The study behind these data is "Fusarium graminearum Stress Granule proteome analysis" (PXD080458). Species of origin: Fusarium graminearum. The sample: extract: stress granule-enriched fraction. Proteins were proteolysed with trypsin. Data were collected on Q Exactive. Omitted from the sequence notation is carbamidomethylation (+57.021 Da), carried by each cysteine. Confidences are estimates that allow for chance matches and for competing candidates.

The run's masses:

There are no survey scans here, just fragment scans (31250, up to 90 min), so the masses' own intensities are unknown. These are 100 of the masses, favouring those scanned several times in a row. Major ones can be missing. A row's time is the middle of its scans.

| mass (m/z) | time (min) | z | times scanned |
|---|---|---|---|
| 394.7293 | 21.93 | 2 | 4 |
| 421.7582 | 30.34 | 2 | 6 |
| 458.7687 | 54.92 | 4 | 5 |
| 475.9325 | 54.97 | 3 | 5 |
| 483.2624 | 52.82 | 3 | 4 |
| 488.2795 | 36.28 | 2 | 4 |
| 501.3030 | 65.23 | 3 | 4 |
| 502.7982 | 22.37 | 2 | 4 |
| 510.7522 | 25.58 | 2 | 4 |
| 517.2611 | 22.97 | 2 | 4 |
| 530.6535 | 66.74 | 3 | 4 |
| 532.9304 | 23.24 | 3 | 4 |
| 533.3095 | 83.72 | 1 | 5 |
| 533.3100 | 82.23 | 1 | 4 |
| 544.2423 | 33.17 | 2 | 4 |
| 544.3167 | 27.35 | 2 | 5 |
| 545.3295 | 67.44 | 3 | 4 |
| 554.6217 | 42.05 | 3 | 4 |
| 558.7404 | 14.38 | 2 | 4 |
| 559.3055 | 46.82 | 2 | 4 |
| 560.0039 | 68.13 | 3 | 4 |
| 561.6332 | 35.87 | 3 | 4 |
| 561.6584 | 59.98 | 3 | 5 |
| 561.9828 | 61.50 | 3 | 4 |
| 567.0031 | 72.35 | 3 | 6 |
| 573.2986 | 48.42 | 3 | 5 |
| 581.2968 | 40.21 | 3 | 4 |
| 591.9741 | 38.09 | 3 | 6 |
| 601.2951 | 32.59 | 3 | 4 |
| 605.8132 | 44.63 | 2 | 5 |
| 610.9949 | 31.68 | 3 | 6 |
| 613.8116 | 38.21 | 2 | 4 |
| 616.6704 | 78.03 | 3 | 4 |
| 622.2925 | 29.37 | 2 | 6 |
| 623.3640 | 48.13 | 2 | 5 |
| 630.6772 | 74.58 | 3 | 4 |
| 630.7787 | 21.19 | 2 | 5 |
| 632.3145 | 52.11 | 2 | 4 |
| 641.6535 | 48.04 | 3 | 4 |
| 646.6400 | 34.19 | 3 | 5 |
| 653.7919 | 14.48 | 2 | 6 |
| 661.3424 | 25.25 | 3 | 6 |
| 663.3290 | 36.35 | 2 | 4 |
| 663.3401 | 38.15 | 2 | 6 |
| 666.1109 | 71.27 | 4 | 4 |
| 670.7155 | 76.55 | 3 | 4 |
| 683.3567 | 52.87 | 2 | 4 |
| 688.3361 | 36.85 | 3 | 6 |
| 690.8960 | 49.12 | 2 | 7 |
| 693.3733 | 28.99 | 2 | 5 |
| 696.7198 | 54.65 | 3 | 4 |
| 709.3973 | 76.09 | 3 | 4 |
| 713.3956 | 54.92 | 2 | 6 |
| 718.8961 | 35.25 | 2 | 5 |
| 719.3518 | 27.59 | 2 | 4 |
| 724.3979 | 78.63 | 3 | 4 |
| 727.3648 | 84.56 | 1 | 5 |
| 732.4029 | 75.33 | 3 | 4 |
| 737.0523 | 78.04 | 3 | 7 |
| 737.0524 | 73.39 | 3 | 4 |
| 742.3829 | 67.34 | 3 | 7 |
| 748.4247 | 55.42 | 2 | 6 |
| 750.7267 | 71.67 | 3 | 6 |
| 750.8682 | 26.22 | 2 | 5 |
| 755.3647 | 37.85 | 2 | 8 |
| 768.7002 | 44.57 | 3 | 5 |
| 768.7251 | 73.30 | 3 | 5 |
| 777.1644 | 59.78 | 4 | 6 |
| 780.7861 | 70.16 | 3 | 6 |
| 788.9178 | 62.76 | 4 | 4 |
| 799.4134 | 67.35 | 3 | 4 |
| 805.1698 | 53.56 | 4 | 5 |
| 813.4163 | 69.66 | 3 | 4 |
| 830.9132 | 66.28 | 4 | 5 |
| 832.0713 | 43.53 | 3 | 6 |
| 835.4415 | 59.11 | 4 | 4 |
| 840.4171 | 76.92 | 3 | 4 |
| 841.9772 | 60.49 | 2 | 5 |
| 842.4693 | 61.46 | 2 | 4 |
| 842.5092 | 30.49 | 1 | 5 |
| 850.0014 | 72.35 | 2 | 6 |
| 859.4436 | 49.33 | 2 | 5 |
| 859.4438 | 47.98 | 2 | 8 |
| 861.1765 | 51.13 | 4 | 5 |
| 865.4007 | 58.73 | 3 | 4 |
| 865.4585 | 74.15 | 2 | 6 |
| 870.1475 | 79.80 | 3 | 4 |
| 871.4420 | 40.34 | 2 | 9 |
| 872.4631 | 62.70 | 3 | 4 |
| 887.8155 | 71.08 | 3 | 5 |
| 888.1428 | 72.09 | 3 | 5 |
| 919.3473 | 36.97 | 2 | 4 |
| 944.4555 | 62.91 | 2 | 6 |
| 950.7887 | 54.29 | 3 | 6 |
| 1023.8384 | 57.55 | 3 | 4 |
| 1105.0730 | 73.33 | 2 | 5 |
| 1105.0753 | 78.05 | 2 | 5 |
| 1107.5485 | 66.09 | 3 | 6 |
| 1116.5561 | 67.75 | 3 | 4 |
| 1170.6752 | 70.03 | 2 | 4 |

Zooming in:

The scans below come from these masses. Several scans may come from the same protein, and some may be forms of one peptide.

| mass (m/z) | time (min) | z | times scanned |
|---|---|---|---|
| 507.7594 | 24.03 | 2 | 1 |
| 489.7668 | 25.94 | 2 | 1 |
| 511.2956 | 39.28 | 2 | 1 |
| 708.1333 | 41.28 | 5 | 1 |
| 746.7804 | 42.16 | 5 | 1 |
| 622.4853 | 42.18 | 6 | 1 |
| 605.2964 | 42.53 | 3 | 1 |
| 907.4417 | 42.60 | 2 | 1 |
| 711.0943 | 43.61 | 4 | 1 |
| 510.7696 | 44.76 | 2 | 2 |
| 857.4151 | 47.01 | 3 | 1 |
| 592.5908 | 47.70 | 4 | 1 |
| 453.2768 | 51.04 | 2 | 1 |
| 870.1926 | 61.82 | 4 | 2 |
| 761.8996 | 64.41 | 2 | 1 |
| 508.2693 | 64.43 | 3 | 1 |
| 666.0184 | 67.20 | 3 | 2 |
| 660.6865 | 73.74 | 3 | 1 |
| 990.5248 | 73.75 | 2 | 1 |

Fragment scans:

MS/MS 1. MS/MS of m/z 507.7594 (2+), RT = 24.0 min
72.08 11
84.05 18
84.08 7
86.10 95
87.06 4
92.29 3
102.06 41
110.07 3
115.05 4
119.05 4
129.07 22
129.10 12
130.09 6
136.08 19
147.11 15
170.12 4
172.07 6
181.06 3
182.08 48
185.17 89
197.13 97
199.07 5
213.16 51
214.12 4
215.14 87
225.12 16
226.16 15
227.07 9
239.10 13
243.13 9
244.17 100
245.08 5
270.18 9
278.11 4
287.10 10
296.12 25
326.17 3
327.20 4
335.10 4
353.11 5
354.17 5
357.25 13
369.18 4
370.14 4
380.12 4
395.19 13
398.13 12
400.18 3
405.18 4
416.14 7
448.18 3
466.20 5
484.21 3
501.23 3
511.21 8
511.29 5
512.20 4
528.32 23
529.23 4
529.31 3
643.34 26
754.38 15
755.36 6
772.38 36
Assignment: EIEDGNLPK
Match probability: 99%
Close rivals: none close
From: Alternative oxidase (FUG_LOCUS580620, A0A2H3FWF2, Gibberella zeae)
Fragment ions:
72.08 11 unknown
84.05 18 imm E-H2O
84.08 7 imm K-NH3
86.10 95 imm L/I
87.06 4 imm N
92.29 3 unknown
102.06 41 a1
110.07 3 unknown
115.05 4 unknown
119.05 4 unknown
129.07 22 unknown
129.10 12 y1-H2O
130.09 6 y1-NH3
136.08 19 unknown
147.11 15 y1
170.12 4 unknown
172.07 6 internal GN
181.06 3 unknown
182.08 48 unknown
185.17 89 unknown
197.13 97 unknown
199.07 5 unknown
213.16 51 unknown
214.12 4 unknown
215.14 87 a2
225.12 16 b2-H2O
226.16 15 y2-H2O
227.07 9 internal ED-H2O
239.10 13 unknown
243.13 9 b2
244.17 100 y2
245.08 5 internal ED
270.18 9 unknown
278.11 4 unknown
287.10 10 internal DGN
296.12 25 unknown
326.17 3 unknown
327.20 4 unknown
335.10 4 unknown
353.11 5 unknown
354.17 5 b3-H2O
357.25 13 y3
369.18 4 unknown
370.14 4 unknown
380.12 4 unknown
395.19 13 unknown
398.13 12 unknown
400.18 3 internal DGNL
405.18 4 unknown
416.14 7 internal EDGN
448.18 3 unknown
466.20 5 unknown
484.21 3 unknown
501.23 3 unknown
511.21 8 unknown
511.29 5 y5-NH3
512.20 4 unknown
528.32 23 y5
529.23 4 unknown
529.31 3 unknown
643.34 26 y6
754.38 15 y7-H2O
755.36 6 y7-NH3
772.38 36 y7

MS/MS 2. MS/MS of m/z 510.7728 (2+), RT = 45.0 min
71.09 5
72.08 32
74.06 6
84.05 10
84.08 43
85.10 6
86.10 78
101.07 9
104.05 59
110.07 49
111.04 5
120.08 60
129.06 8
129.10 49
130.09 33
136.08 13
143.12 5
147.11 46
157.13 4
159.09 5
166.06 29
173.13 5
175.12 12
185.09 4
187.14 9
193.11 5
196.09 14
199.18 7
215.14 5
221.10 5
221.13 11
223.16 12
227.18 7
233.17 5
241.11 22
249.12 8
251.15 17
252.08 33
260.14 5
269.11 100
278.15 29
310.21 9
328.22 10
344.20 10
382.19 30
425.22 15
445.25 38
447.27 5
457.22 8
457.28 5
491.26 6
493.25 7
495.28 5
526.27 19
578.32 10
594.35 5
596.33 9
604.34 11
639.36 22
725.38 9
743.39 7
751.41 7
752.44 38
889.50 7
Assignment: MHLLTFMK
Match probability: 99%
Close rivals: none close
From: Alternative oxidase (FUG_LOCUS580620, A0A2H3FWF2, Gibberella zeae)
Fragment ions:
71.09 5 unknown
72.08 32 unknown
74.06 6 imm T
84.05 10 unknown
84.08 43 imm K-NH3
85.10 6 unknown
86.10 78 imm L/I
101.07 9 unknown
104.05 59 imm M
110.07 49 imm H
111.04 5 unknown
120.08 60 imm F
129.06 8 unknown
129.10 49 y1-H2O
130.09 33 y1-NH3
136.08 13 unknown
143.12 5 unknown
147.11 46 y1
157.13 4 unknown
159.09 5 unknown
166.06 29 unknown
173.13 5 unknown
175.12 12 unknown
185.09 4 unknown
187.14 9 internal LT-CO
193.11 5 unknown
196.09 14 unknown
199.18 7 internal LL-CO
215.14 5 internal LT
221.10 5 unknown
221.13 11 internal TF-CO
223.16 12 internal HL-CO
227.18 7 internal LL
233.17 5 unknown
241.11 22 a2
249.12 8 internal TF
251.15 17 internal HL
252.08 33 unknown
260.14 5 y2-H2O
269.11 100 b2
278.15 29 y2
310.21 9 internal LLT-H2O
328.22 10 internal LLT
344.20 10 unknown
382.19 30 b3
425.22 15 y3
445.25 38 y7++
447.27 5 unknown
457.22 8 unknown
457.28 5 unknown
491.26 6 unknown
493.25 7 unknown
495.28 5 b4
526.27 19 y4
578.32 10 b5-H2O
594.35 5 unknown
596.33 9 b5
604.34 11 unknown
639.36 22 y5
725.38 9 b6-H2O
743.39 7 b6
751.41 7 unknown
752.44 38 y6
889.50 7 y7

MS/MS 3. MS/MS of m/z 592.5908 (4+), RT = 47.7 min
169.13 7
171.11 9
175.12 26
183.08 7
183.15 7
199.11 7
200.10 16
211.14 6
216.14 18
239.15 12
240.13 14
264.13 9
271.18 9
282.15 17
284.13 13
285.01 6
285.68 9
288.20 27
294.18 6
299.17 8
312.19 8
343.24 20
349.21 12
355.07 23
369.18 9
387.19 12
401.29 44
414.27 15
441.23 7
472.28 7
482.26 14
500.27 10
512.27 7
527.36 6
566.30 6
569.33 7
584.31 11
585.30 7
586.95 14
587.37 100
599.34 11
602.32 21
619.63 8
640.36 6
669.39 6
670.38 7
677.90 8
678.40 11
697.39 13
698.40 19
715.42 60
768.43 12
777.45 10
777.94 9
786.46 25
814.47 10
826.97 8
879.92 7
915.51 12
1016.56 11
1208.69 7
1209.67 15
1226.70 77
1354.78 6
Assignment: SKPTTSIVAQKPLTEAQWLIR
Match probability: 99%
Close rivals: none close
From: Alternative oxidase (FUG_LOCUS580620, A0A2H3FWF2, Gibberella zeae)
Fragment ions:
169.13 7 unknown
171.11 9 internal VA
175.12 26 y1
183.08 7 unknown
183.15 7 internal PL-CO
199.11 7 b2-NH3
200.10 16 internal AQ
211.14 6 internal PL
216.14 18 b2
239.15 12 unknown
240.13 14 unknown
264.13 9 unknown
271.18 9 y2-NH3
282.15 17 unknown
284.13 13 unknown
285.01 6 unknown
285.68 9 y4-NH3++
288.20 27 y2
294.18 6 internal PLT-H2O
299.17 8 internal VAQ
312.19 8 internal PLT
343.24 20 unknown
349.21 12 unknown
355.07 23 unknown
369.18 9 unknown
387.19 12 internal PTTS
401.29 44 y3
414.27 15 unknown
441.23 7 internal PLTE
472.28 7 unknown
482.26 14 unknown
500.27 10 y8-NH3++
512.27 7 internal PLTEA
527.36 6 unknown
566.30 6 unknown
569.33 7 unknown
584.31 11 b6-H2O
585.30 7 unknown
586.95 14 unknown
587.37 100 y4
599.34 11 internal PTTSIV
602.32 21 b6
619.63 8 unknown
640.36 6 unknown
669.39 6 y11-NH3++
670.38 7 unknown
677.90 8 y11++
678.40 11 y11++ iso1
697.39 13 b7-H2O
698.40 19 y5-NH3
715.42 60 unknown
768.43 12 y13-H2O++
777.45 10 y13++
777.94 9 unknown
786.46 25 y6
814.47 10 b8
826.97 8 b16++
879.92 7 unknown
915.51 12 y7
1016.56 11 y8
1208.69 7 y10-H2O
1209.67 15 y10-NH3
1226.70 77 y10
1354.78 6 y11

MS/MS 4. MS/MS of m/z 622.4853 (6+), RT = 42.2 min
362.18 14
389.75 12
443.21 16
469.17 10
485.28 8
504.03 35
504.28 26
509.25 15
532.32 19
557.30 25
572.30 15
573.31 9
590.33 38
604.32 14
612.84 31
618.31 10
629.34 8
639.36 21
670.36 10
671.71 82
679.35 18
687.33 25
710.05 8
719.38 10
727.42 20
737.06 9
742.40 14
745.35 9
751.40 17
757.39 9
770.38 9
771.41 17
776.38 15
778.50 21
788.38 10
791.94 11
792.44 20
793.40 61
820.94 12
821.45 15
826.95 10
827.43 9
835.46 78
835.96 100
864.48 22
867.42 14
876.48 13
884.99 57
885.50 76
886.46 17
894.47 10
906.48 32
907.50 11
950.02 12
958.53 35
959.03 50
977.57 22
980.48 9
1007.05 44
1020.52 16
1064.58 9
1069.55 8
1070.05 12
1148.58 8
Assignment: GVNHTLGNLNQNEDPNPFVSEFKDREPPRPALK
Match probability: 90%
Close rivals: none close
From: Alternative oxidase (FUG_LOCUS580620, A0A2H3FWF2, Gibberella zeae)
Fragment ions:
362.18 14 unknown
389.75 12 y7++
443.21 16 unknown
469.17 10 unknown
485.28 8 y12+++
504.03 35 unknown
504.28 26 unknown
509.25 15 b5
532.32 19 y9++
557.30 25 y14+++
572.30 15 unknown
573.31 9 unknown
590.33 38 y15+++
604.32 14 b6-H2O
612.84 31 unknown
618.31 10 unknown
629.34 8 unknown
639.36 21 y16+++
670.36 10 unknown
671.71 82 y17+++
679.35 18 b7
687.33 25 b13-H2O++
710.05 8 unknown
719.38 10 unknown
727.42 20 y12++
737.06 9 unknown
742.40 14 unknown
745.35 9 unknown
751.40 17 unknown
757.39 9 unknown
770.38 9 unknown
771.41 17 unknown
776.38 15 b8-NH3
778.50 21 y7
788.38 10 unknown
791.94 11 y13++
792.44 20 y13++ iso1
793.40 61 b8
820.94 12 unknown
821.45 15 unknown
826.95 10 y14-NH3++
827.43 9 unknown
835.46 78 y14++
835.96 100 y14++ iso1
864.48 22 unknown
867.42 14 unknown
876.48 13 y15-NH3++
884.99 57 y15++
885.50 76 y15++ iso1
886.46 17 unknown
894.47 10 unknown
906.48 32 b9
907.50 11 unknown
950.02 12 y16-NH3++
958.53 35 y16++
959.03 50 y16++ iso1
977.57 22 unknown
980.48 9 unknown
1007.05 44 y17++
1020.52 16 b10
1064.58 9 unknown
1069.55 8 unknown
1070.05 12 unknown
1148.58 8 b11

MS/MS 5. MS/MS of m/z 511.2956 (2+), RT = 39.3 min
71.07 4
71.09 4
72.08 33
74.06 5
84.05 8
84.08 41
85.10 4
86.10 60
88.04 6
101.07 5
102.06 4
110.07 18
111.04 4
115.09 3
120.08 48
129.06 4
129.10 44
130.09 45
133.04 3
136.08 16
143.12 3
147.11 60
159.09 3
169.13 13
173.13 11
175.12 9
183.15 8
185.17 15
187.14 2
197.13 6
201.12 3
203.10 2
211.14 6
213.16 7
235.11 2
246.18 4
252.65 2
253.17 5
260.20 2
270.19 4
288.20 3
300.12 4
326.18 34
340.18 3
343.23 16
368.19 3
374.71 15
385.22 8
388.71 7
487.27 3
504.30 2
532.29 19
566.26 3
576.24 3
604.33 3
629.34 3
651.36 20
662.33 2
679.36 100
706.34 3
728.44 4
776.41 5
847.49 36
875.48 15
Assignment: LRDFFPVK
Match probability: 99%
Close rivals: none close
From: Alternative oxidase (FUG_LOCUS580620, A0A2H3FWF2, Gibberella zeae)
Fragment ions:
71.07 4 unknown
71.09 4 unknown
72.08 33 imm V
74.06 5 unknown
84.05 8 unknown
84.08 41 imm K-NH3
85.10 4 unknown
86.10 60 imm L/I
88.04 6 imm D
101.07 5 unknown
102.06 4 unknown
110.07 18 unknown
111.04 4 unknown
115.09 3 unknown
120.08 48 imm F
129.06 4 unknown
129.10 44 y1-H2O
130.09 45 y1-NH3
133.04 3 unknown
136.08 16 unknown
143.12 3 unknown
147.11 60 y1
159.09 3 unknown
169.13 13 internal PV-CO
173.13 11 unknown
175.12 9 unknown
183.15 8 unknown
185.17 15 unknown
187.14 2 unknown
197.13 6 internal PV
201.12 3 unknown
203.10 2 unknown
211.14 6 unknown
213.16 7 unknown
235.11 2 unknown
246.18 4 y2
252.65 2 unknown
253.17 5 b2-NH3
260.20 2 unknown
270.19 4 b2
288.20 3 unknown
300.12 4 unknown
326.18 34 unknown
340.18 3 b5++
343.23 16 y3
368.19 3 b3-NH3
374.71 15 unknown
385.22 8 b3
388.71 7 b6++
487.27 3 unknown
504.30 2 a4
532.29 19 b4
566.26 3 unknown
576.24 3 unknown
604.33 3 unknown
629.34 3 unknown
651.36 20 a5
662.33 2 b5-NH3
679.36 100 b5
706.34 3 unknown
728.44 4 unknown
776.41 5 b6
847.49 36 a7
875.48 15 b7

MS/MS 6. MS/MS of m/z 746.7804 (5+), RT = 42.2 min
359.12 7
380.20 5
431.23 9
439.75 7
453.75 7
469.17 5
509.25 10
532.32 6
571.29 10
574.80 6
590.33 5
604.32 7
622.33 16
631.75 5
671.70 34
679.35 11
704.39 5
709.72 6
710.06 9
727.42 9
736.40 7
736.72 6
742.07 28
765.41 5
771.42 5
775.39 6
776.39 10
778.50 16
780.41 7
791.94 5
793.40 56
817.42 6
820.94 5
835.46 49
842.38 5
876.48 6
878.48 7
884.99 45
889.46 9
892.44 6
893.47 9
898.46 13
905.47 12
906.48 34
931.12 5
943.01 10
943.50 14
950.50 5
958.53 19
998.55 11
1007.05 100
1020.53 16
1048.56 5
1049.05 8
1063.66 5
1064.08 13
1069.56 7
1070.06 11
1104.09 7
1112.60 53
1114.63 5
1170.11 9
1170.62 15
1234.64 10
The same neutral mass as scan 4, at another charge and at about the same time. Shared peaks include that scan's y12++, y13++, y14++, y15++, y15+++, y16++, y17++ and y17+++.
Assignment: GVNHTLGNLNQNEDPNPFVSEFKDREPPRPALK
Match probability: 99%
Close rivals: none close
From: Alternative oxidase (FUG_LOCUS580620, A0A2H3FWF2, Gibberella zeae)
Fragment ions:
359.12 7 internal NED
380.20 5 unknown
431.23 9 internal PFVS
439.75 7 unknown
453.75 7 b9++
469.17 5 unknown
509.25 10 b5
532.32 6 y9++
571.29 10 unknown
574.80 6 b11++
590.33 5 y15+++
604.32 7 b6-H2O
622.33 16 b6
631.75 5 unknown
671.70 34 y17+++
679.35 11 b7
704.39 5 unknown
709.72 6 y18+++
710.06 9 y18+++ iso1
727.42 9 y12++
736.40 7 unknown
736.72 6 unknown
742.07 28 y19+++
765.41 5 unknown
771.42 5 unknown
775.39 6 b8-H2O
776.39 10 unknown
778.50 16 y7
780.41 7 y20+++
791.94 5 y13++
793.40 56 b8
817.42 6 unknown
820.94 5 unknown
835.46 49 y14++
842.38 5 unknown
876.48 6 y15-NH3++
878.48 7 a9
884.99 45 y15++
889.46 9 b9-NH3
892.44 6 unknown
893.47 9 unknown
898.46 13 unknown
905.47 12 unknown
906.48 34 b9
931.12 5 unknown
943.01 10 unknown
943.50 14 unknown
950.50 5 unknown
958.53 19 y16++
998.55 11 y17-NH3++
1007.05 100 y17++
1020.53 16 b10
1048.56 5 unknown
1049.05 8 unknown
1063.66 5 unknown
1064.08 13 y18++
1069.56 7 unknown
1070.06 11 unknown
1104.09 7 y19-NH3++
1112.60 53 y19++
1114.63 5 unknown
1170.11 9 y20++
1170.62 15 y20++ iso1
1234.64 10 y21++

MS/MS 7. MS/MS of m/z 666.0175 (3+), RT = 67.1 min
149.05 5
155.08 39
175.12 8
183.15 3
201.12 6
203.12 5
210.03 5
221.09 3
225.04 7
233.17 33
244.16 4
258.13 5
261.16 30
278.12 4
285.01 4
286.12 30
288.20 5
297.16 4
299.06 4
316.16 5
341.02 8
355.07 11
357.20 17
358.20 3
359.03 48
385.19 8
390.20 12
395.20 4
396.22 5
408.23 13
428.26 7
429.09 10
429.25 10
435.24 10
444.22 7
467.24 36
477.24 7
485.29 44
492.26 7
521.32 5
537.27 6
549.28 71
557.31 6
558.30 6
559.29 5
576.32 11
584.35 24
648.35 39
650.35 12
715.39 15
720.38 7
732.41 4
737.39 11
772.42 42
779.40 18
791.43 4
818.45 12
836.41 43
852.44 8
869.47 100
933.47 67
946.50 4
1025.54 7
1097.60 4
Assignment: FIFLESVAGVPGMVGGM(+15.99)LR
Match probability: 99%
Close rivals: none close
From: Alternative oxidase (FUG_LOCUS580620, A0A2H3FWF2, Gibberella zeae)
Fragment ions:
149.05 5 unknown
155.08 39 internal PG
175.12 8 y1
183.15 3 unknown
201.12 6 unknown
203.12 5 unknown
210.03 5 unknown
221.09 3 unknown
225.04 7 unknown
233.17 33 a2
244.16 4 unknown
258.13 5 unknown
261.16 30 b2
278.12 4 unknown
285.01 4 unknown
286.12 30 internal PGM
288.20 5 y2
297.16 4 unknown
299.06 4 unknown
316.16 5 y6-NH3++
341.02 8 unknown
355.07 11 unknown
357.20 17 unknown
358.20 3 unknown
359.03 48 unknown
385.19 8 internal VPGM
390.20 12 y7++
395.20 4 unknown
396.22 5 unknown
408.23 13 b3
428.26 7 y4-CH4SO
429.09 10 unknown
429.25 10 unknown
435.24 10 y3
444.22 7 unknown
467.24 36 y9++
477.24 7 unknown
485.29 44 y5-CH4SO
492.26 7 y4
521.32 5 b4
537.27 6 unknown
549.28 71 y5
557.31 6 unknown
558.30 6 unknown
559.29 5 unknown
576.32 11 unknown
584.35 24 y6-CH4SO
648.35 39 y6
650.35 12 b5
715.39 15 y7-CH4SO
720.38 7 unknown
732.41 4 unknown
737.39 11 b6
772.42 42 y8-CH4SO
779.40 18 y7
791.43 4 unknown
818.45 12 b7-H2O
836.41 43 y8
852.44 8 unknown
869.47 100 y9-CH4SO
933.47 67 y9
946.50 4 b9-H2O
1025.54 7 unknown
1097.60 4 unknown

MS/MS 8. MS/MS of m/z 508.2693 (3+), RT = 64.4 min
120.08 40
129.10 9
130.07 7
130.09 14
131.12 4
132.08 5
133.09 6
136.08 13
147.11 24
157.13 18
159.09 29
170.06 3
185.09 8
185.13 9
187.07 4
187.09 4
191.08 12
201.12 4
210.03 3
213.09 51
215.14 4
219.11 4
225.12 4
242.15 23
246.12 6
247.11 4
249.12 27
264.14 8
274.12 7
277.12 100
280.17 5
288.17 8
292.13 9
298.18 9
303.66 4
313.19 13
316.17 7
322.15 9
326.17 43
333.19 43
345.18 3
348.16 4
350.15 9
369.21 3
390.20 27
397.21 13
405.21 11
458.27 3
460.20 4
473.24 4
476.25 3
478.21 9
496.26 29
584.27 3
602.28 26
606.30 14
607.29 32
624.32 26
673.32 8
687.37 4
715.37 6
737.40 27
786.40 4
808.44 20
Assignment: FEIPDIAIQYWK
Match probability: 99%
Close rivals: none close
From: Alternative oxidase (FUG_LOCUS580620, A0A2H3FWF2, Gibberella zeae)
Fragment ions:
120.08 40 imm F
129.10 9 y1-H2O
130.07 7 unknown
130.09 14 y1-NH3
131.12 4 unknown
132.08 5 unknown
133.09 6 unknown
136.08 13 imm Y
147.11 24 y1
157.13 18 internal IA-CO
159.09 29 imm W
170.06 3 unknown
185.09 8 internal PD-CO
185.13 9 internal IA
187.07 4 unknown
187.09 4 unknown
191.08 12 unknown
201.12 4 unknown
210.03 3 unknown
213.09 51 internal PD
215.14 4 unknown
219.11 4 unknown
225.12 4 unknown
242.15 23 internal IQ
246.12 6 unknown
247.11 4 unknown
249.12 27 a2
264.14 8 internal QY-CO
274.12 7 unknown
277.12 100 b2
280.17 5 unknown
288.17 8 unknown
292.13 9 internal QY
298.18 9 unknown
303.66 4 unknown
313.19 13 internal AIQ
316.17 7 y2-NH3
322.15 9 internal YW-CO
326.17 43 internal IPD
333.19 43 y2
345.18 3 unknown
348.16 4 unknown
350.15 9 internal YW
369.21 3 unknown
390.20 27 b3
397.21 13 internal PDIA
405.21 11 internal IQY
458.27 3 unknown
460.20 4 unknown
473.24 4 unknown
476.25 3 internal AIQY
478.21 9 internal QYW
496.26 29 y3
584.27 3 b5-H2O
602.28 26 b5
606.30 14 y4-H2O
607.29 32 y4-NH3
624.32 26 y4
673.32 8 unknown
687.37 4 unknown
715.37 6 b6
737.40 27 y5
786.40 4 b7
808.44 20 y6

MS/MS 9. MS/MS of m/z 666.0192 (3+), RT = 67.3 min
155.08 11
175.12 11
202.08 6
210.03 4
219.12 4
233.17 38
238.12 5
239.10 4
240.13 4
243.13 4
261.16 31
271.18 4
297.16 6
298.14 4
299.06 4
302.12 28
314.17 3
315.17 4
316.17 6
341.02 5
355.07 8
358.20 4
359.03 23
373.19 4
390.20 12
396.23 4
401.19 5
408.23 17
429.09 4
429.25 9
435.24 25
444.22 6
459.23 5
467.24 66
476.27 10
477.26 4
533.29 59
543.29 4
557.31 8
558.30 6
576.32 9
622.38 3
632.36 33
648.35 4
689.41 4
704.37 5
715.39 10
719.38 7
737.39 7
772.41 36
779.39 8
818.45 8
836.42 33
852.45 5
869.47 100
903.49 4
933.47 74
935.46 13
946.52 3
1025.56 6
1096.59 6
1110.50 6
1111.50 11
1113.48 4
Same precursor as scan 7 and at about the same time. A modification may sit on another residue here, which would move the fragments between the two sites. Recurring here: that scan's b3, b6, y1, y7, y7++, y8, y9 and y9++.
Assignment: FIFLESVAGVPGM(+15.99)VGGMLR
Match probability: 99%
Close rivals: none close
From: Alternative oxidase (FUG_LOCUS580620, A0A2H3FWF2, Gibberella zeae)
Fragment ions:
155.08 11 internal PG
175.12 11 y1
202.08 6 unknown
210.03 4 unknown
219.12 4 unknown
233.17 38 a2
238.12 5 unknown
239.10 4 unknown
240.13 4 unknown
243.13 4 internal LE
261.16 31 b2
271.18 4 y2-NH3
297.16 6 unknown
298.14 4 unknown
299.06 4 unknown
302.12 28 internal PGM(+15.99)
314.17 3 unknown
315.17 4 internal SVAG
316.17 6 unknown
341.02 5 unknown
355.07 8 unknown
358.20 4 y7-CH4SO++
359.03 23 unknown
373.19 4 unknown
390.20 12 y7++
396.23 4 unknown
401.19 5 internal VPGM(+15.99)
408.23 17 b3
429.09 4 unknown
429.25 9 unknown
435.24 25 y9-CH4SO++
444.22 6 unknown
459.23 5 unknown
467.24 66 y9++
476.27 10 y4
477.26 4 unknown
533.29 59 y5
543.29 4 unknown
557.31 8 unknown
558.30 6 unknown
576.32 9 unknown
622.38 3 unknown
632.36 33 y6
648.35 4 unknown
689.41 4 unknown
704.37 5 unknown
715.39 10 y7-CH4SO
719.38 7 b6-H2O
737.39 7 b6
772.41 36 y8-CH4SO
779.39 8 y7
818.45 8 b7-H2O
836.42 33 y8
852.45 5 unknown
869.47 100 y9-CH4SO
903.49 4 unknown
933.47 74 y9
935.46 13 unknown
946.52 3 unknown
1025.56 6 y11-CH4SO
1096.59 6 y12-CH4SO
1110.50 6 unknown
1111.50 11 unknown
1113.48 4 unknown

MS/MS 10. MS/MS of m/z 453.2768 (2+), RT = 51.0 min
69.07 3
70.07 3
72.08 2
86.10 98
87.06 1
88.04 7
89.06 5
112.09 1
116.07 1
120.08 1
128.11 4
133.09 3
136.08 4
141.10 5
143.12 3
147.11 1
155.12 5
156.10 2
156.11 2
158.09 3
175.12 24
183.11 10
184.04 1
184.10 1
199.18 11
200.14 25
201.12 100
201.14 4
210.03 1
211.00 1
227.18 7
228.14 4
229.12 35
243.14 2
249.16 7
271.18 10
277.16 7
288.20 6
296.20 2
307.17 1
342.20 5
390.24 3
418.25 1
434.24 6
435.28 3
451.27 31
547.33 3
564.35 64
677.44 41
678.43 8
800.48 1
Assignment: DLILYIR
Match probability: 99%
Close rivals: none close
From: Alternative oxidase (FUG_LOCUS580620, A0A2H3FWF2, Gibberella zeae)
Fragment ions:
69.07 3 unknown
70.07 3 unknown
72.08 2 unknown
86.10 98 imm L/I
87.06 1 unknown
88.04 7 a1
89.06 5 unknown
112.09 1 imm R-NH3
116.07 1 unknown
120.08 1 unknown
128.11 4 unknown
133.09 3 unknown
136.08 4 imm Y
141.10 5 unknown
143.12 3 unknown
147.11 1 unknown
155.12 5 unknown
156.10 2 unknown
156.11 2 unknown
158.09 3 y1-NH3
175.12 24 y1
183.11 10 unknown
184.04 1 unknown
184.10 1 unknown
199.18 11 internal LI-CO
200.14 25 unknown
201.12 100 a2
201.14 4 unknown
210.03 1 unknown
211.00 1 unknown
227.18 7 internal LI
228.14 4 unknown
229.12 35 b2
243.14 2 unknown
249.16 7 internal LY-CO
271.18 10 y2-NH3
277.16 7 internal LY
288.20 6 y2
296.20 2 unknown
307.17 1 unknown
342.20 5 b3
390.24 3 internal ILY
418.25 1 unknown
434.24 6 y3-NH3
435.28 3 unknown
451.27 31 y3
547.33 3 y4-NH3
564.35 64 y4
677.44 41 y5
678.43 8 unknown
800.48 1 unknown

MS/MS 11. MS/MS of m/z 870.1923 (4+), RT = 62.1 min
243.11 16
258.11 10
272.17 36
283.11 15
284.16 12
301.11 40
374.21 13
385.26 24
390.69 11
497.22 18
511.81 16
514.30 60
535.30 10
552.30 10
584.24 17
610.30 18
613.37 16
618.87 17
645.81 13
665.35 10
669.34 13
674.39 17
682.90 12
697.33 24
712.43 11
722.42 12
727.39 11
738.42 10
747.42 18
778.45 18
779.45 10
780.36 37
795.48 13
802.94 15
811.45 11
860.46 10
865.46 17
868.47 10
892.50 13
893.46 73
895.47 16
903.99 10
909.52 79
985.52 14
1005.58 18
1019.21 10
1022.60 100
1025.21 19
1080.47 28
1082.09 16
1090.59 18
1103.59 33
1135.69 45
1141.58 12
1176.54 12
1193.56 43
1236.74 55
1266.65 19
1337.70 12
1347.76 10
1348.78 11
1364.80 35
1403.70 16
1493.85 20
Assignment: unassigned

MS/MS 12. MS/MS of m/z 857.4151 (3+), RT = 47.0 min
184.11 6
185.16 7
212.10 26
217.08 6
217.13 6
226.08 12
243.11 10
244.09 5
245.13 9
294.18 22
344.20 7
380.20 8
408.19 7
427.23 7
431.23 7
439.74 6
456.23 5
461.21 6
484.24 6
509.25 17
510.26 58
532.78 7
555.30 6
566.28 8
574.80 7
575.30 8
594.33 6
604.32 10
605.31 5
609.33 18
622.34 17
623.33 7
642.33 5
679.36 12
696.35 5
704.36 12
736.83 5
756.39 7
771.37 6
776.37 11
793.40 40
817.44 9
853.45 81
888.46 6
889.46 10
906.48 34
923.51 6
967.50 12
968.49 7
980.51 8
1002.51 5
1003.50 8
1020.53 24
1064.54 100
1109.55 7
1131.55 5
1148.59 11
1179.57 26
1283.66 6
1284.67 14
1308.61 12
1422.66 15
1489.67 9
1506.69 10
Compared with scan 6, the neutral mass is about 1159.64 Da lighter. Shared peaks include scan 6's b5, b6, b7, b8, b9, b10 and b11++. Moved by the same mass, divided by the ion's charge: that scan's y17++ to 427.23 (y7++ here), y19++ to 532.78 (y9++ here).
Assignment: GVNHTLGNLNQNEDPNPFVSEFK
Match probability: 99%
Close rivals: none close
From: Alternative oxidase (FUG_LOCUS580620, A0A2H3FWF2, Gibberella zeae)
Fragment ions:
184.11 6 internal PN-CO
185.16 7 unknown
212.10 26 internal PN
217.08 6 internal SE
217.13 6 internal PF-CO
226.08 12 internal NE-H2O
243.11 10 internal NQ
244.09 5 internal NE
245.13 9 internal PF
294.18 22 y2
344.20 7 internal PFV
380.20 8 unknown
408.19 7 unknown
427.23 7 y7++
431.23 7 internal PFVS
439.74 6 unknown
456.23 5 internal PNPF
461.21 6 unknown
484.24 6 unknown
509.25 17 b5
510.26 58 y4
532.78 7 y9++
555.30 6 internal PNPFV
566.28 8 b11-NH3++
574.80 7 b11++
575.30 8 b11++ iso1
594.33 6 unknown
604.32 10 b6-H2O
605.31 5 b6-NH3
609.33 18 y5
622.34 17 b6
623.33 7 unknown
642.33 5 internal PNPFVS
679.36 12 b7
696.35 5 b13++
704.36 12 unknown
736.83 5 unknown
756.39 7 y6
771.37 6 unknown
776.37 11 b8-NH3
793.40 40 b8
817.44 9 unknown
853.45 81 y7
888.46 6 b9-H2O
889.46 10 b9-NH3
906.48 34 b9
923.51 6 unknown
967.50 12 y8
968.49 7 unknown
980.51 8 unknown
1002.51 5 b10-H2O
1003.50 8 b10-NH3
1020.53 24 b10
1064.54 100 y9
1109.55 7 unknown
1131.55 5 b11-NH3
1148.59 11 b11
1179.57 26 y10
1283.66 6 unknown
1284.67 14 unknown
1308.61 12 y11
1422.66 15 y12
1489.67 9 b14-NH3
1506.69 10 b14

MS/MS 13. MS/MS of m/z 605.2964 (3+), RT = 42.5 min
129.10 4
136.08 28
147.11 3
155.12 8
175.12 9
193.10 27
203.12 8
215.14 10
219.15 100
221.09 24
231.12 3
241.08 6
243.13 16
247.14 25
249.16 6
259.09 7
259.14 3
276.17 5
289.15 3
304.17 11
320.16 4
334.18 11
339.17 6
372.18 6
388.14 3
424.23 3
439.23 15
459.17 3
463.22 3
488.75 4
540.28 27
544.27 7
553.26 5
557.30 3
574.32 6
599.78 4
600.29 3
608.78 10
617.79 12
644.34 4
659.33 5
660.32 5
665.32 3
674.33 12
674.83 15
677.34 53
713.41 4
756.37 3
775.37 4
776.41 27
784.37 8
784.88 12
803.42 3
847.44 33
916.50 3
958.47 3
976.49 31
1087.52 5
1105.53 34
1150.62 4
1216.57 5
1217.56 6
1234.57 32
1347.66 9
Assignment: FVGYLEEEAVHTYTR
Match probability: 99%
Close rivals: none close
From: Alternative oxidase (FUG_LOCUS580620, A0A2H3FWF2, Gibberella zeae)
Fragment ions:
129.10 4 unknown
136.08 28 imm Y
147.11 3 unknown
155.12 8 unknown
175.12 9 y1
193.10 27 internal GY-CO
203.12 8 unknown
215.14 10 internal LE-CO
219.15 100 a2
221.09 24 internal GY
231.12 3 unknown
241.08 6 internal EE-H2O
243.13 16 internal LE
247.14 25 b2
249.16 6 unknown
259.09 7 internal EE
259.14 3 y2-NH3
276.17 5 y2
289.15 3 unknown
304.17 11 b3
320.16 4 internal VGY
334.18 11 internal GYL
339.17 6 y5++
372.18 6 internal LEE
388.14 3 internal EEE
424.23 3 y7++
439.23 15 y3
459.17 3 internal EEEA
463.22 3 internal GYLE
488.75 4 y8++
540.28 27 y4
544.27 7 y9-H2O++
553.26 5 y9++
557.30 3 unknown
574.32 6 unknown
599.78 4 unknown
600.29 3 unknown
608.78 10 y10-H2O++
617.79 12 y10++
644.34 4 unknown
659.33 5 y5-H2O
660.32 5 y5-NH3
665.32 3 y11-H2O++
674.33 12 y11++
674.83 15 y11++ iso1
677.34 53 y5
713.41 4 unknown
756.37 3 unknown
775.37 4 y13-H2O++
776.41 27 y6
784.37 8 y13++
784.88 12 y13++ iso1
803.42 3 unknown
847.44 33 y7
916.50 3 unknown
958.47 3 y8-H2O
976.49 31 y8
1087.52 5 y9-H2O
1105.53 34 y9
1150.62 4 unknown
1216.57 5 y10-H2O
1217.56 6 y10-NH3
1234.57 32 y10
1347.66 9 y11

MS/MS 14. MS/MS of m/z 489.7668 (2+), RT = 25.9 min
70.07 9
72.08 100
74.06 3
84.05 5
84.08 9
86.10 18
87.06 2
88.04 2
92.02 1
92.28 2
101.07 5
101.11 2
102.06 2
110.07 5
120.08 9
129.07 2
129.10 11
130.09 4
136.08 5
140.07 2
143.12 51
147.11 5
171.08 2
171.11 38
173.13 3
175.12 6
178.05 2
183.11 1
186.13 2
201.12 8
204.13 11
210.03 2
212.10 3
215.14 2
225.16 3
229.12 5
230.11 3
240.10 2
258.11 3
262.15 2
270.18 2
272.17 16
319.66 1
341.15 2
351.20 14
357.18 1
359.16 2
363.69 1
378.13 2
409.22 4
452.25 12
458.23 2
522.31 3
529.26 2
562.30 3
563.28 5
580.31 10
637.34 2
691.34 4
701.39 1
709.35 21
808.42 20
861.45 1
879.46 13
Assignment: VAVEQTFGK
Match probability: 99%
Close rivals: none close
From: Aromatic amino acid beta-eliminating lyase/threonine aldolase domain-containing protein (FUG_LOCUS472471, A0A4E9EHS1, Gibberella zeae)
Fragment ions:
70.07 9 unknown
72.08 100 imm V
74.06 3 imm T
84.05 5 imm E-H2O
84.08 9 imm K-NH3
86.10 18 unknown
87.06 2 unknown
88.04 2 unknown
92.02 1 unknown
92.28 2 unknown
101.07 5 imm Q
101.11 2 imm K
102.06 2 imm E
110.07 5 unknown
120.08 9 imm F
129.07 2 unknown
129.10 11 y1-H2O
130.09 4 y1-NH3
136.08 5 unknown
140.07 2 unknown
143.12 51 a2
147.11 5 y1
171.08 2 unknown
171.11 38 b2
173.13 3 unknown
175.12 6 unknown
178.05 2 unknown
183.11 1 unknown
186.13 2 y2-H2O
201.12 8 internal VE-CO
204.13 11 y2
210.03 2 unknown
212.10 3 internal QT-H2O
215.14 2 unknown
225.16 3 unknown
229.12 5 internal VE
230.11 3 internal QT
240.10 2 internal EQ-H2O
258.11 3 internal EQ
262.15 2 unknown
270.18 2 b3
272.17 16 unknown
319.66 1 unknown
341.15 2 unknown
351.20 14 y3
357.18 1 internal VEQ
359.16 2 unknown
363.69 1 unknown
378.13 2 unknown
409.22 4 unknown
452.25 12 y4
458.23 2 internal VEQT
522.31 3 unknown
529.26 2 unknown
562.30 3 y5-H2O
563.28 5 y5-NH3
580.31 10 y5
637.34 2 unknown
691.34 4 y6-H2O
701.39 1 unknown
709.35 21 y6
808.42 20 y7
861.45 1 y8-H2O
879.46 13 y8

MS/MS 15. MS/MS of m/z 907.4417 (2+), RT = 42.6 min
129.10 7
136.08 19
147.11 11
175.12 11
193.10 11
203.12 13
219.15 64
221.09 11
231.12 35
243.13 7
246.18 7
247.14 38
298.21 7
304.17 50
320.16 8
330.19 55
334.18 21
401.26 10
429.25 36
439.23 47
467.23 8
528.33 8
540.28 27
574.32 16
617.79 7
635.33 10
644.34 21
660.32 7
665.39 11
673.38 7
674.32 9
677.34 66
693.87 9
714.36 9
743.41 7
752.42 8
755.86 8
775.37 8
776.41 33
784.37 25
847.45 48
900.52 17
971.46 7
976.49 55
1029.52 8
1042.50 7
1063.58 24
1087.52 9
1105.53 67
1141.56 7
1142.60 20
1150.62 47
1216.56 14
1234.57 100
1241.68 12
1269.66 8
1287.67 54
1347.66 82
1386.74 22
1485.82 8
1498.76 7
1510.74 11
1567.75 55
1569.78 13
The same neutral mass as scan 13, in a different charge state and at about the same time. The peaks in common include scan 13's y6, y7, y8, y9, y10, y10++, y11 and y13++.
Assignment: FVGYLEEEAVHTYTR
Match probability: 99%
Close rivals: none close
From: Alternative oxidase (FUG_LOCUS580620, A0A2H3FWF2, Gibberella zeae)
Fragment ions:
129.10 7 unknown
136.08 19 imm Y
147.11 11 unknown
175.12 11 y1
193.10 11 internal GY-CO
203.12 13 unknown
219.15 64 a2
221.09 11 internal GY
231.12 35 unknown
243.13 7 internal LE
246.18 7 unknown
247.14 38 b2
298.21 7 unknown
304.17 50 b3
320.16 8 internal VGY
330.19 55 unknown
334.18 21 internal GYL
401.26 10 unknown
429.25 36 unknown
439.23 47 y3
467.23 8 b4
528.33 8 unknown
540.28 27 y4
574.32 16 unknown
617.79 7 y10++
635.33 10 unknown
644.34 21 unknown
660.32 7 y5-NH3
665.39 11 unknown
673.38 7 unknown
674.32 9 unknown
677.34 66 y5
693.87 9 unknown
714.36 9 unknown
743.41 7 unknown
752.42 8 unknown
755.86 8 y12++
775.37 8 y13-H2O++
776.41 33 y6
784.37 25 y13++
847.45 48 y7
900.52 17 unknown
971.46 7 unknown
976.49 55 y8
1029.52 8 unknown
1042.50 7 unknown
1063.58 24 unknown
1087.52 9 y9-H2O
1105.53 67 y9
1141.56 7 unknown
1142.60 20 unknown
1150.62 47 unknown
1216.56 14 y10-H2O
1234.57 100 y10
1241.68 12 unknown
1269.66 8 unknown
1287.67 54 unknown
1347.66 82 y11
1386.74 22 unknown
1485.82 8 unknown
1498.76 7 unknown
1510.74 11 unknown
1567.75 55 y13
1569.78 13 unknown

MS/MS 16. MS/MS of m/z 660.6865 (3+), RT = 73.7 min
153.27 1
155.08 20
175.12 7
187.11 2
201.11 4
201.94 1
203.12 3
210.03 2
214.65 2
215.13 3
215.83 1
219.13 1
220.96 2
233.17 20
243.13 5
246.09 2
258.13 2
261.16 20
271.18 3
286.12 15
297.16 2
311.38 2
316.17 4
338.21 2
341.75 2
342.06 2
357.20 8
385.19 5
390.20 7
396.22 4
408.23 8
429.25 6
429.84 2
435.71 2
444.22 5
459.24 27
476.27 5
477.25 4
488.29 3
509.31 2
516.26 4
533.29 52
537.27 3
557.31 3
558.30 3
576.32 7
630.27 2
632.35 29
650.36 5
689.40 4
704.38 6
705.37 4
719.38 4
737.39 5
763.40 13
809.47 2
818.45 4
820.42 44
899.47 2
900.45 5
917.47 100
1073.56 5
Relative to scan 7, this peptide measures about 15.99 Da lighter. Shared peaks include scan 7's b2, b3, b5, b6 and y1. Shifted by that mass: that scan's y4 to 476.27, y5 to 533.29, y6 to 632.35, y7 to 763.40, y8 to 820.42.
Assignment: FIFLESVAGVPGMVGGMLR
Match probability: 99%
Close rivals: none close
From: Alternative oxidase (FUG_LOCUS580620, A0A2H3FWF2, Gibberella zeae)
Fragment ions:
153.27 1 unknown
155.08 20 internal PG
175.12 7 y1
187.11 2 internal SV
201.11 4 unknown
201.94 1 unknown
203.12 3 unknown
210.03 2 unknown
214.65 2 unknown
215.13 3 unknown
215.83 1 unknown
219.13 1 unknown
220.96 2 unknown
233.17 20 a2
243.13 5 internal LE
246.09 2 internal GGM
258.13 2 unknown
261.16 20 b2
271.18 3 y2-NH3
286.12 15 internal PGM
297.16 2 unknown
311.38 2 unknown
316.17 4 unknown
338.21 2 unknown
341.75 2 unknown
342.06 2 unknown
357.20 8 unknown
385.19 5 internal VPGM
390.20 7 internal FLE
396.22 4 unknown
408.23 8 b3
429.25 6 unknown
429.84 2 unknown
435.71 2 unknown
444.22 5 unknown
459.24 27 y9++
476.27 5 y4
477.25 4 unknown
488.29 3 unknown
509.31 2 unknown
516.26 4 y5-NH3
533.29 52 y5
537.27 3 unknown
557.31 3 unknown
558.30 3 unknown
576.32 7 unknown
630.27 2 unknown
632.35 29 y6
650.36 5 b5
689.40 4 unknown
704.38 6 unknown
705.37 4 unknown
719.38 4 b6-H2O
737.39 5 b6
763.40 13 y7
809.47 2 unknown
818.45 4 b7-H2O
820.42 44 y8
899.47 2 unknown
900.45 5 y9-NH3
917.47 100 y9
1073.56 5 y11

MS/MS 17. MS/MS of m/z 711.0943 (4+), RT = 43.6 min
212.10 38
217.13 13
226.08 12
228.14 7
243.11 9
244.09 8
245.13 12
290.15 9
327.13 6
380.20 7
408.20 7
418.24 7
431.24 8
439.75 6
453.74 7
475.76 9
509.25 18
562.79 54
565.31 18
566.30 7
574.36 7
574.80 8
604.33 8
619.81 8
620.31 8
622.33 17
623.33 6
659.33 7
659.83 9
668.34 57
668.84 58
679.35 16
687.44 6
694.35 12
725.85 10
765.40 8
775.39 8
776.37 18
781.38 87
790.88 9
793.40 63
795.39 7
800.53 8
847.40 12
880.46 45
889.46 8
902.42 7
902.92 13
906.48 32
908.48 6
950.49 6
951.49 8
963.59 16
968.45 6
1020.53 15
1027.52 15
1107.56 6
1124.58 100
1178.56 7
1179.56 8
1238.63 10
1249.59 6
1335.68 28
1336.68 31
Against scan 12, this peptide measures about 271.12 Da heavier. Shared peaks include that scan's b5, b6, b7, b8, b9, b10 and b11++. Moved by the same mass: that scan's y2 to 565.31 (y4 here), y4 to 781.38 (y6 here), y5 to 880.46 (y7 here), y6 to 1027.52 (y8 here), y7 to 1124.58 (y9 here).
Assignment: GVNHTLGNLNQNEDPNPFVSEFKDR
Match probability: 99%
Close rivals: none close
From: Alternative oxidase (FUG_LOCUS580620, A0A2H3FWF2, Gibberella zeae)
Fragment ions:
212.10 38 internal PN
217.13 13 internal PF-CO
226.08 12 internal NE-H2O
228.14 7 internal NL
243.11 9 internal NQ
244.09 8 internal NE
245.13 12 internal PF
290.15 9 y2
327.13 6 internal DPN
380.20 7 a4
408.20 7 b4
418.24 7 y3
431.24 8 unknown
439.75 6 unknown
453.74 7 b9++
475.76 9 unknown
509.25 18 b5
562.79 54 y9++
565.31 18 y4
566.30 7 unknown
574.36 7 unknown
574.80 8 b11++
604.33 8 b6-H2O
619.81 8 y10++
620.31 8 unknown
622.33 17 b6
623.33 6 unknown
659.33 7 y11-H2O++
659.83 9 y11-NH3++
668.34 57 y11++
668.84 58 y11++ iso1
679.35 16 b7
687.44 6 unknown
694.35 12 y5
725.85 10 y12++
765.40 8 a8
775.39 8 b8-H2O
776.37 18 b8-NH3
781.38 87 y6
790.88 9 unknown
793.40 63 b8
795.39 7 unknown
800.53 8 unknown
847.40 12 y14++
880.46 45 y7
889.46 8 b9-NH3
902.42 7 y15-H2O++
902.92 13 y15-NH3++
906.48 32 b9
908.48 6 unknown
950.49 6 unknown
951.49 8 unknown
963.59 16 unknown
968.45 6 y16++
1020.53 15 b10
1027.52 15 y8
1107.56 6 y9-NH3
1124.58 100 y9
1178.56 7 unknown
1179.56 8 unknown
1238.63 10 y10
1249.59 6 unknown
1335.68 28 y11
1336.68 31 y11 iso1

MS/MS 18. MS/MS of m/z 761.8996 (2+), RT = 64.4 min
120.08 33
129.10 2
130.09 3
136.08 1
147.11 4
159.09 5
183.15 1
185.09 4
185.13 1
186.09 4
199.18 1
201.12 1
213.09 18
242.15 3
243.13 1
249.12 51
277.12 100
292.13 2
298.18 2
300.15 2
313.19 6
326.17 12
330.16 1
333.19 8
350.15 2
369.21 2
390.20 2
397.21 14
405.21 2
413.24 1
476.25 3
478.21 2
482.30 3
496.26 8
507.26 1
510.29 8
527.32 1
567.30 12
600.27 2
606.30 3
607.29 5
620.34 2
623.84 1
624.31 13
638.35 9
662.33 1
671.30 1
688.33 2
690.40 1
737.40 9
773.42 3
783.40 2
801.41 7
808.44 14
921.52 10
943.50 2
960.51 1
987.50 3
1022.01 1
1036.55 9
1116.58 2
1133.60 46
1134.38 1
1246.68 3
The same neutral mass as scan 8, in a different charge state and at about the same time. Shared peaks include that scan's b2, b3, y1, y2, y3, y4, y5 and y6.
Assignment: FEIPDIAIQYWK
Match probability: 99%
Close rivals: none close
From: Alternative oxidase (FUG_LOCUS580620, A0A2H3FWF2, Gibberella zeae)
Fragment ions:
120.08 33 imm F
129.10 2 y1-H2O
130.09 3 y1-NH3
136.08 1 imm Y
147.11 4 y1
159.09 5 imm W
183.15 1 unknown
185.09 4 internal PD-CO
185.13 1 internal IA
186.09 4 unknown
199.18 1 unknown
201.12 1 unknown
213.09 18 internal PD
242.15 3 internal IQ
243.13 1 internal EI
249.12 51 a2
277.12 100 b2
292.13 2 internal QY
298.18 2 unknown
300.15 2 internal DIA
313.19 6 internal AIQ
326.17 12 internal IPD
330.16 1 unknown
333.19 8 y2
350.15 2 internal YW
369.21 2 unknown
390.20 2 b3
397.21 14 internal PDIA
405.21 2 internal IQY
413.24 1 internal DIAI
476.25 3 internal AIQY
478.21 2 internal QYW
482.30 3 unknown
496.26 8 y3
507.26 1 unknown
510.29 8 internal PDIAI
527.32 1 unknown
567.30 12 y9++
600.27 2 unknown
606.30 3 y4-H2O
607.29 5 y4-NH3
620.34 2 unknown
623.84 1 y10++
624.31 13 y4
638.35 9 internal PDIAIQ
662.33 1 unknown
671.30 1 unknown
688.33 2 unknown
690.40 1 unknown
737.40 9 y5
773.42 3 unknown
783.40 2 unknown
801.41 7 unknown
808.44 14 y6
921.52 10 y7
943.50 2 unknown
960.51 1 unknown
987.50 3 unknown
1022.01 1 unknown
1036.55 9 y8
1116.58 2 y9-NH3
1133.60 46 y9
1134.38 1 unknown
1246.68 3 y10

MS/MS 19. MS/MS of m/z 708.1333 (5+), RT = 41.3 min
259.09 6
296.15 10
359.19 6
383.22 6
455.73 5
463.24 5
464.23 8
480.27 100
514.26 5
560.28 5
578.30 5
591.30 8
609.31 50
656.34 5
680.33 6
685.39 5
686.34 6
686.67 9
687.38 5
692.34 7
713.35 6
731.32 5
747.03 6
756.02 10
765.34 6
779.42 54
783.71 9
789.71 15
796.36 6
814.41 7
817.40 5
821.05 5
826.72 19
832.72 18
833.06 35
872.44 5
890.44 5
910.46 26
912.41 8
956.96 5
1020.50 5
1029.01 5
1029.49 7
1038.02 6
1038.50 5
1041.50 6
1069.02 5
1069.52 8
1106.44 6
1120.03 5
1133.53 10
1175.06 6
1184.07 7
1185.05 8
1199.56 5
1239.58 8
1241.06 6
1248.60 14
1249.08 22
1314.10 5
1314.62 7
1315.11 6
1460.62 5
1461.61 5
Assignment: ETPHIQTTKPAWPHEGYTYEEMMAVEPAHR
Match probability: 90%
Close rivals: none close
From: Alternative oxidase (FUG_LOCUS580620, A0A2H3FWF2, Gibberella zeae)
Fragment ions:
259.09 6 internal EE
296.15 10 y5-H2O++
359.19 6 unknown
383.22 6 y3
455.73 5 y8++
463.24 5 y4-NH3
464.23 8 unknown
480.27 100 y4
514.26 5 unknown
560.28 5 b5-H2O
578.30 5 b5
591.30 8 y5-H2O
609.31 50 y5
656.34 5 unknown
680.33 6 unknown
685.39 5 unknown
686.34 6 unknown
686.67 9 unknown
687.38 5 unknown
692.34 7 b18+++
713.35 6 unknown
731.32 5 unknown
747.03 6 unknown
756.02 10 unknown
765.34 6 unknown
779.42 54 y7
783.71 9 unknown
789.71 15 b20+++
796.36 6 unknown
814.41 7 unknown
817.40 5 unknown
821.05 5 unknown
826.72 19 unknown
832.72 18 b21+++
833.06 35 b21+++ iso1
872.44 5 unknown
890.44 5 b8-H2O
910.46 26 y8
912.41 8 unknown
956.96 5 unknown
1020.50 5 unknown
1029.01 5 b18-H2O++
1029.49 7 b18-NH3++
1038.02 6 b18++
1038.50 5 unknown
1041.50 6 y9
1069.02 5 unknown
1069.52 8 unknown
1106.44 6 unknown
1120.03 5 unknown
1133.53 10 unknown
1175.06 6 b20-H2O++
1184.07 7 b20++
1185.05 8 unknown
1199.56 5 unknown
1239.58 8 b21-H2O++
1241.06 6 unknown
1248.60 14 b21++
1249.08 22 unknown
1314.10 5 b22++
1314.62 7 unknown
1315.11 6 y22++
1460.62 5 unknown
1461.61 5 unknown

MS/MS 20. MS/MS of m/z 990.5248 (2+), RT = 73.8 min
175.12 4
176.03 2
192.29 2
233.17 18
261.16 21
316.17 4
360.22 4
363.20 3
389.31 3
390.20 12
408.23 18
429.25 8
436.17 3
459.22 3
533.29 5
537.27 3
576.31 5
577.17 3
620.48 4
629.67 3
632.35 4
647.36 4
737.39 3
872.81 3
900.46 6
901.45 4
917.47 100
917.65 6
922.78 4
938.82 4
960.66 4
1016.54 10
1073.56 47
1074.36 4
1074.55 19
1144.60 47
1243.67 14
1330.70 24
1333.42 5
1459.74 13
The same neutral mass as scan 16, at another charge and at about the same time. Shared peaks include that scan's b2, b3, b6, y1, y5, y6, y9 and y11.
Assignment: FIFLESVAGVPGMVGGMLR
Match probability: 99%
Close rivals: none close
From: Alternative oxidase (FUG_LOCUS580620, A0A2H3FWF2, Gibberella zeae)
Fragment ions:
175.12 4 y1
176.03 2 unknown
192.29 2 unknown
233.17 18 a2
261.16 21 b2
316.17 4 unknown
360.22 4 unknown
363.20 3 unknown
389.31 3 unknown
390.20 12 internal FLE
408.23 18 b3
429.25 8 unknown
436.17 3 unknown
459.22 3 unknown
533.29 5 y5
537.27 3 unknown
576.31 5 unknown
577.17 3 unknown
620.48 4 unknown
629.67 3 unknown
632.35 4 y6
647.36 4 unknown
737.39 3 b6
872.81 3 unknown
900.46 6 y9-NH3
901.45 4 unknown
917.47 100 y9
917.65 6 unknown
922.78 4 unknown
938.82 4 unknown
960.66 4 unknown
1016.54 10 y10
1073.56 47 y11
1074.36 4 unknown
1074.55 19 unknown
1144.60 47 y12
1243.67 14 y13
1330.70 24 y14
1333.42 5 unknown
1459.74 13 y15

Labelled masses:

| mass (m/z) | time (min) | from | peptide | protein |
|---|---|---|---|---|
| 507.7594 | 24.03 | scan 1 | EIEDGNLPK | Alternative oxidase (A0A2H3FWF2) |
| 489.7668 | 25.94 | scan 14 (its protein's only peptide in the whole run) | VAVEQTFGK | Aromatic amino acid beta-eliminating lyase/threonine aldolase domain-containing protein (A0A4E9EHS1) (rests on one peptide) |
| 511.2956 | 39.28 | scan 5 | LRDFFPVK | Alternative oxidase (A0A2H3FWF2) |
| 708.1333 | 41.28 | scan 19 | ETPHIQTTKPAWPHEGYTYEEMMAVEPAHR | Alternative oxidase (A0A2H3FWF2) |
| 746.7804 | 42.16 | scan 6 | GVNHTLGNLNQNEDPNPFVSEFKDREPPRPALK | Alternative oxidase (A0A2H3FWF2) |
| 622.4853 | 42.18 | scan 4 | GVNHTLGNLNQNEDPNPFVSEFKDREPPRPALK | Alternative oxidase (A0A2H3FWF2) |
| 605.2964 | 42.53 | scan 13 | FVGYLEEEAVHTYTR | Alternative oxidase (A0A2H3FWF2) |
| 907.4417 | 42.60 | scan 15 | FVGYLEEEAVHTYTR | Alternative oxidase (A0A2H3FWF2) |
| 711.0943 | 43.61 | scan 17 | GVNHTLGNLNQNEDPNPFVSEFKDR | Alternative oxidase (A0A2H3FWF2) |
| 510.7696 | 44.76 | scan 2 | MHLLTFMK | Alternative oxidase (A0A2H3FWF2) |
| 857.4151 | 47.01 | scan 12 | GVNHTLGNLNQNEDPNPFVSEFK | Alternative oxidase (A0A2H3FWF2) |
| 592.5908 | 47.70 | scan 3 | SKPTTSIVAQKPLTEAQWLIR | Alternative oxidase (A0A2H3FWF2) |
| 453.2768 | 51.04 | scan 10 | DLILYIR | Alternative oxidase (A0A2H3FWF2) |
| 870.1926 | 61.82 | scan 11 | unlabelled | - |
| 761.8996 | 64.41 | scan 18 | FEIPDIAIQYWK | Alternative oxidase (A0A2H3FWF2) |
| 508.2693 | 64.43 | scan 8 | FEIPDIAIQYWK | Alternative oxidase (A0A2H3FWF2) |
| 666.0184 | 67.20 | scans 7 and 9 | FIFLESVAGVPGMVGGM(+15.99)LR | Alternative oxidase (A0A2H3FWF2) |
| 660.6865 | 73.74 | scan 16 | FIFLESVAGVPGMVGGMLR | Alternative oxidase (A0A2H3FWF2) |
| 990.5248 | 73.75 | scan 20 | FIFLESVAGVPGMVGGMLR | Alternative oxidase (A0A2H3FWF2) |

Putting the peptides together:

- Scans 1, 2, 3, 4, 5, 6, 7, 8, 9, 10, 12, 13, 15, 16, 17, 18, 19 and 20: 12 peptides of Alternative oxidase (FUG_LOCUS580620, A0A2H3FWF2, Gibberella zeae). These scans cover residues 61-98, 134-173, 200-207, 244-258, 262-270, 276-287, 297-303 and 311-343 of its 353 residues.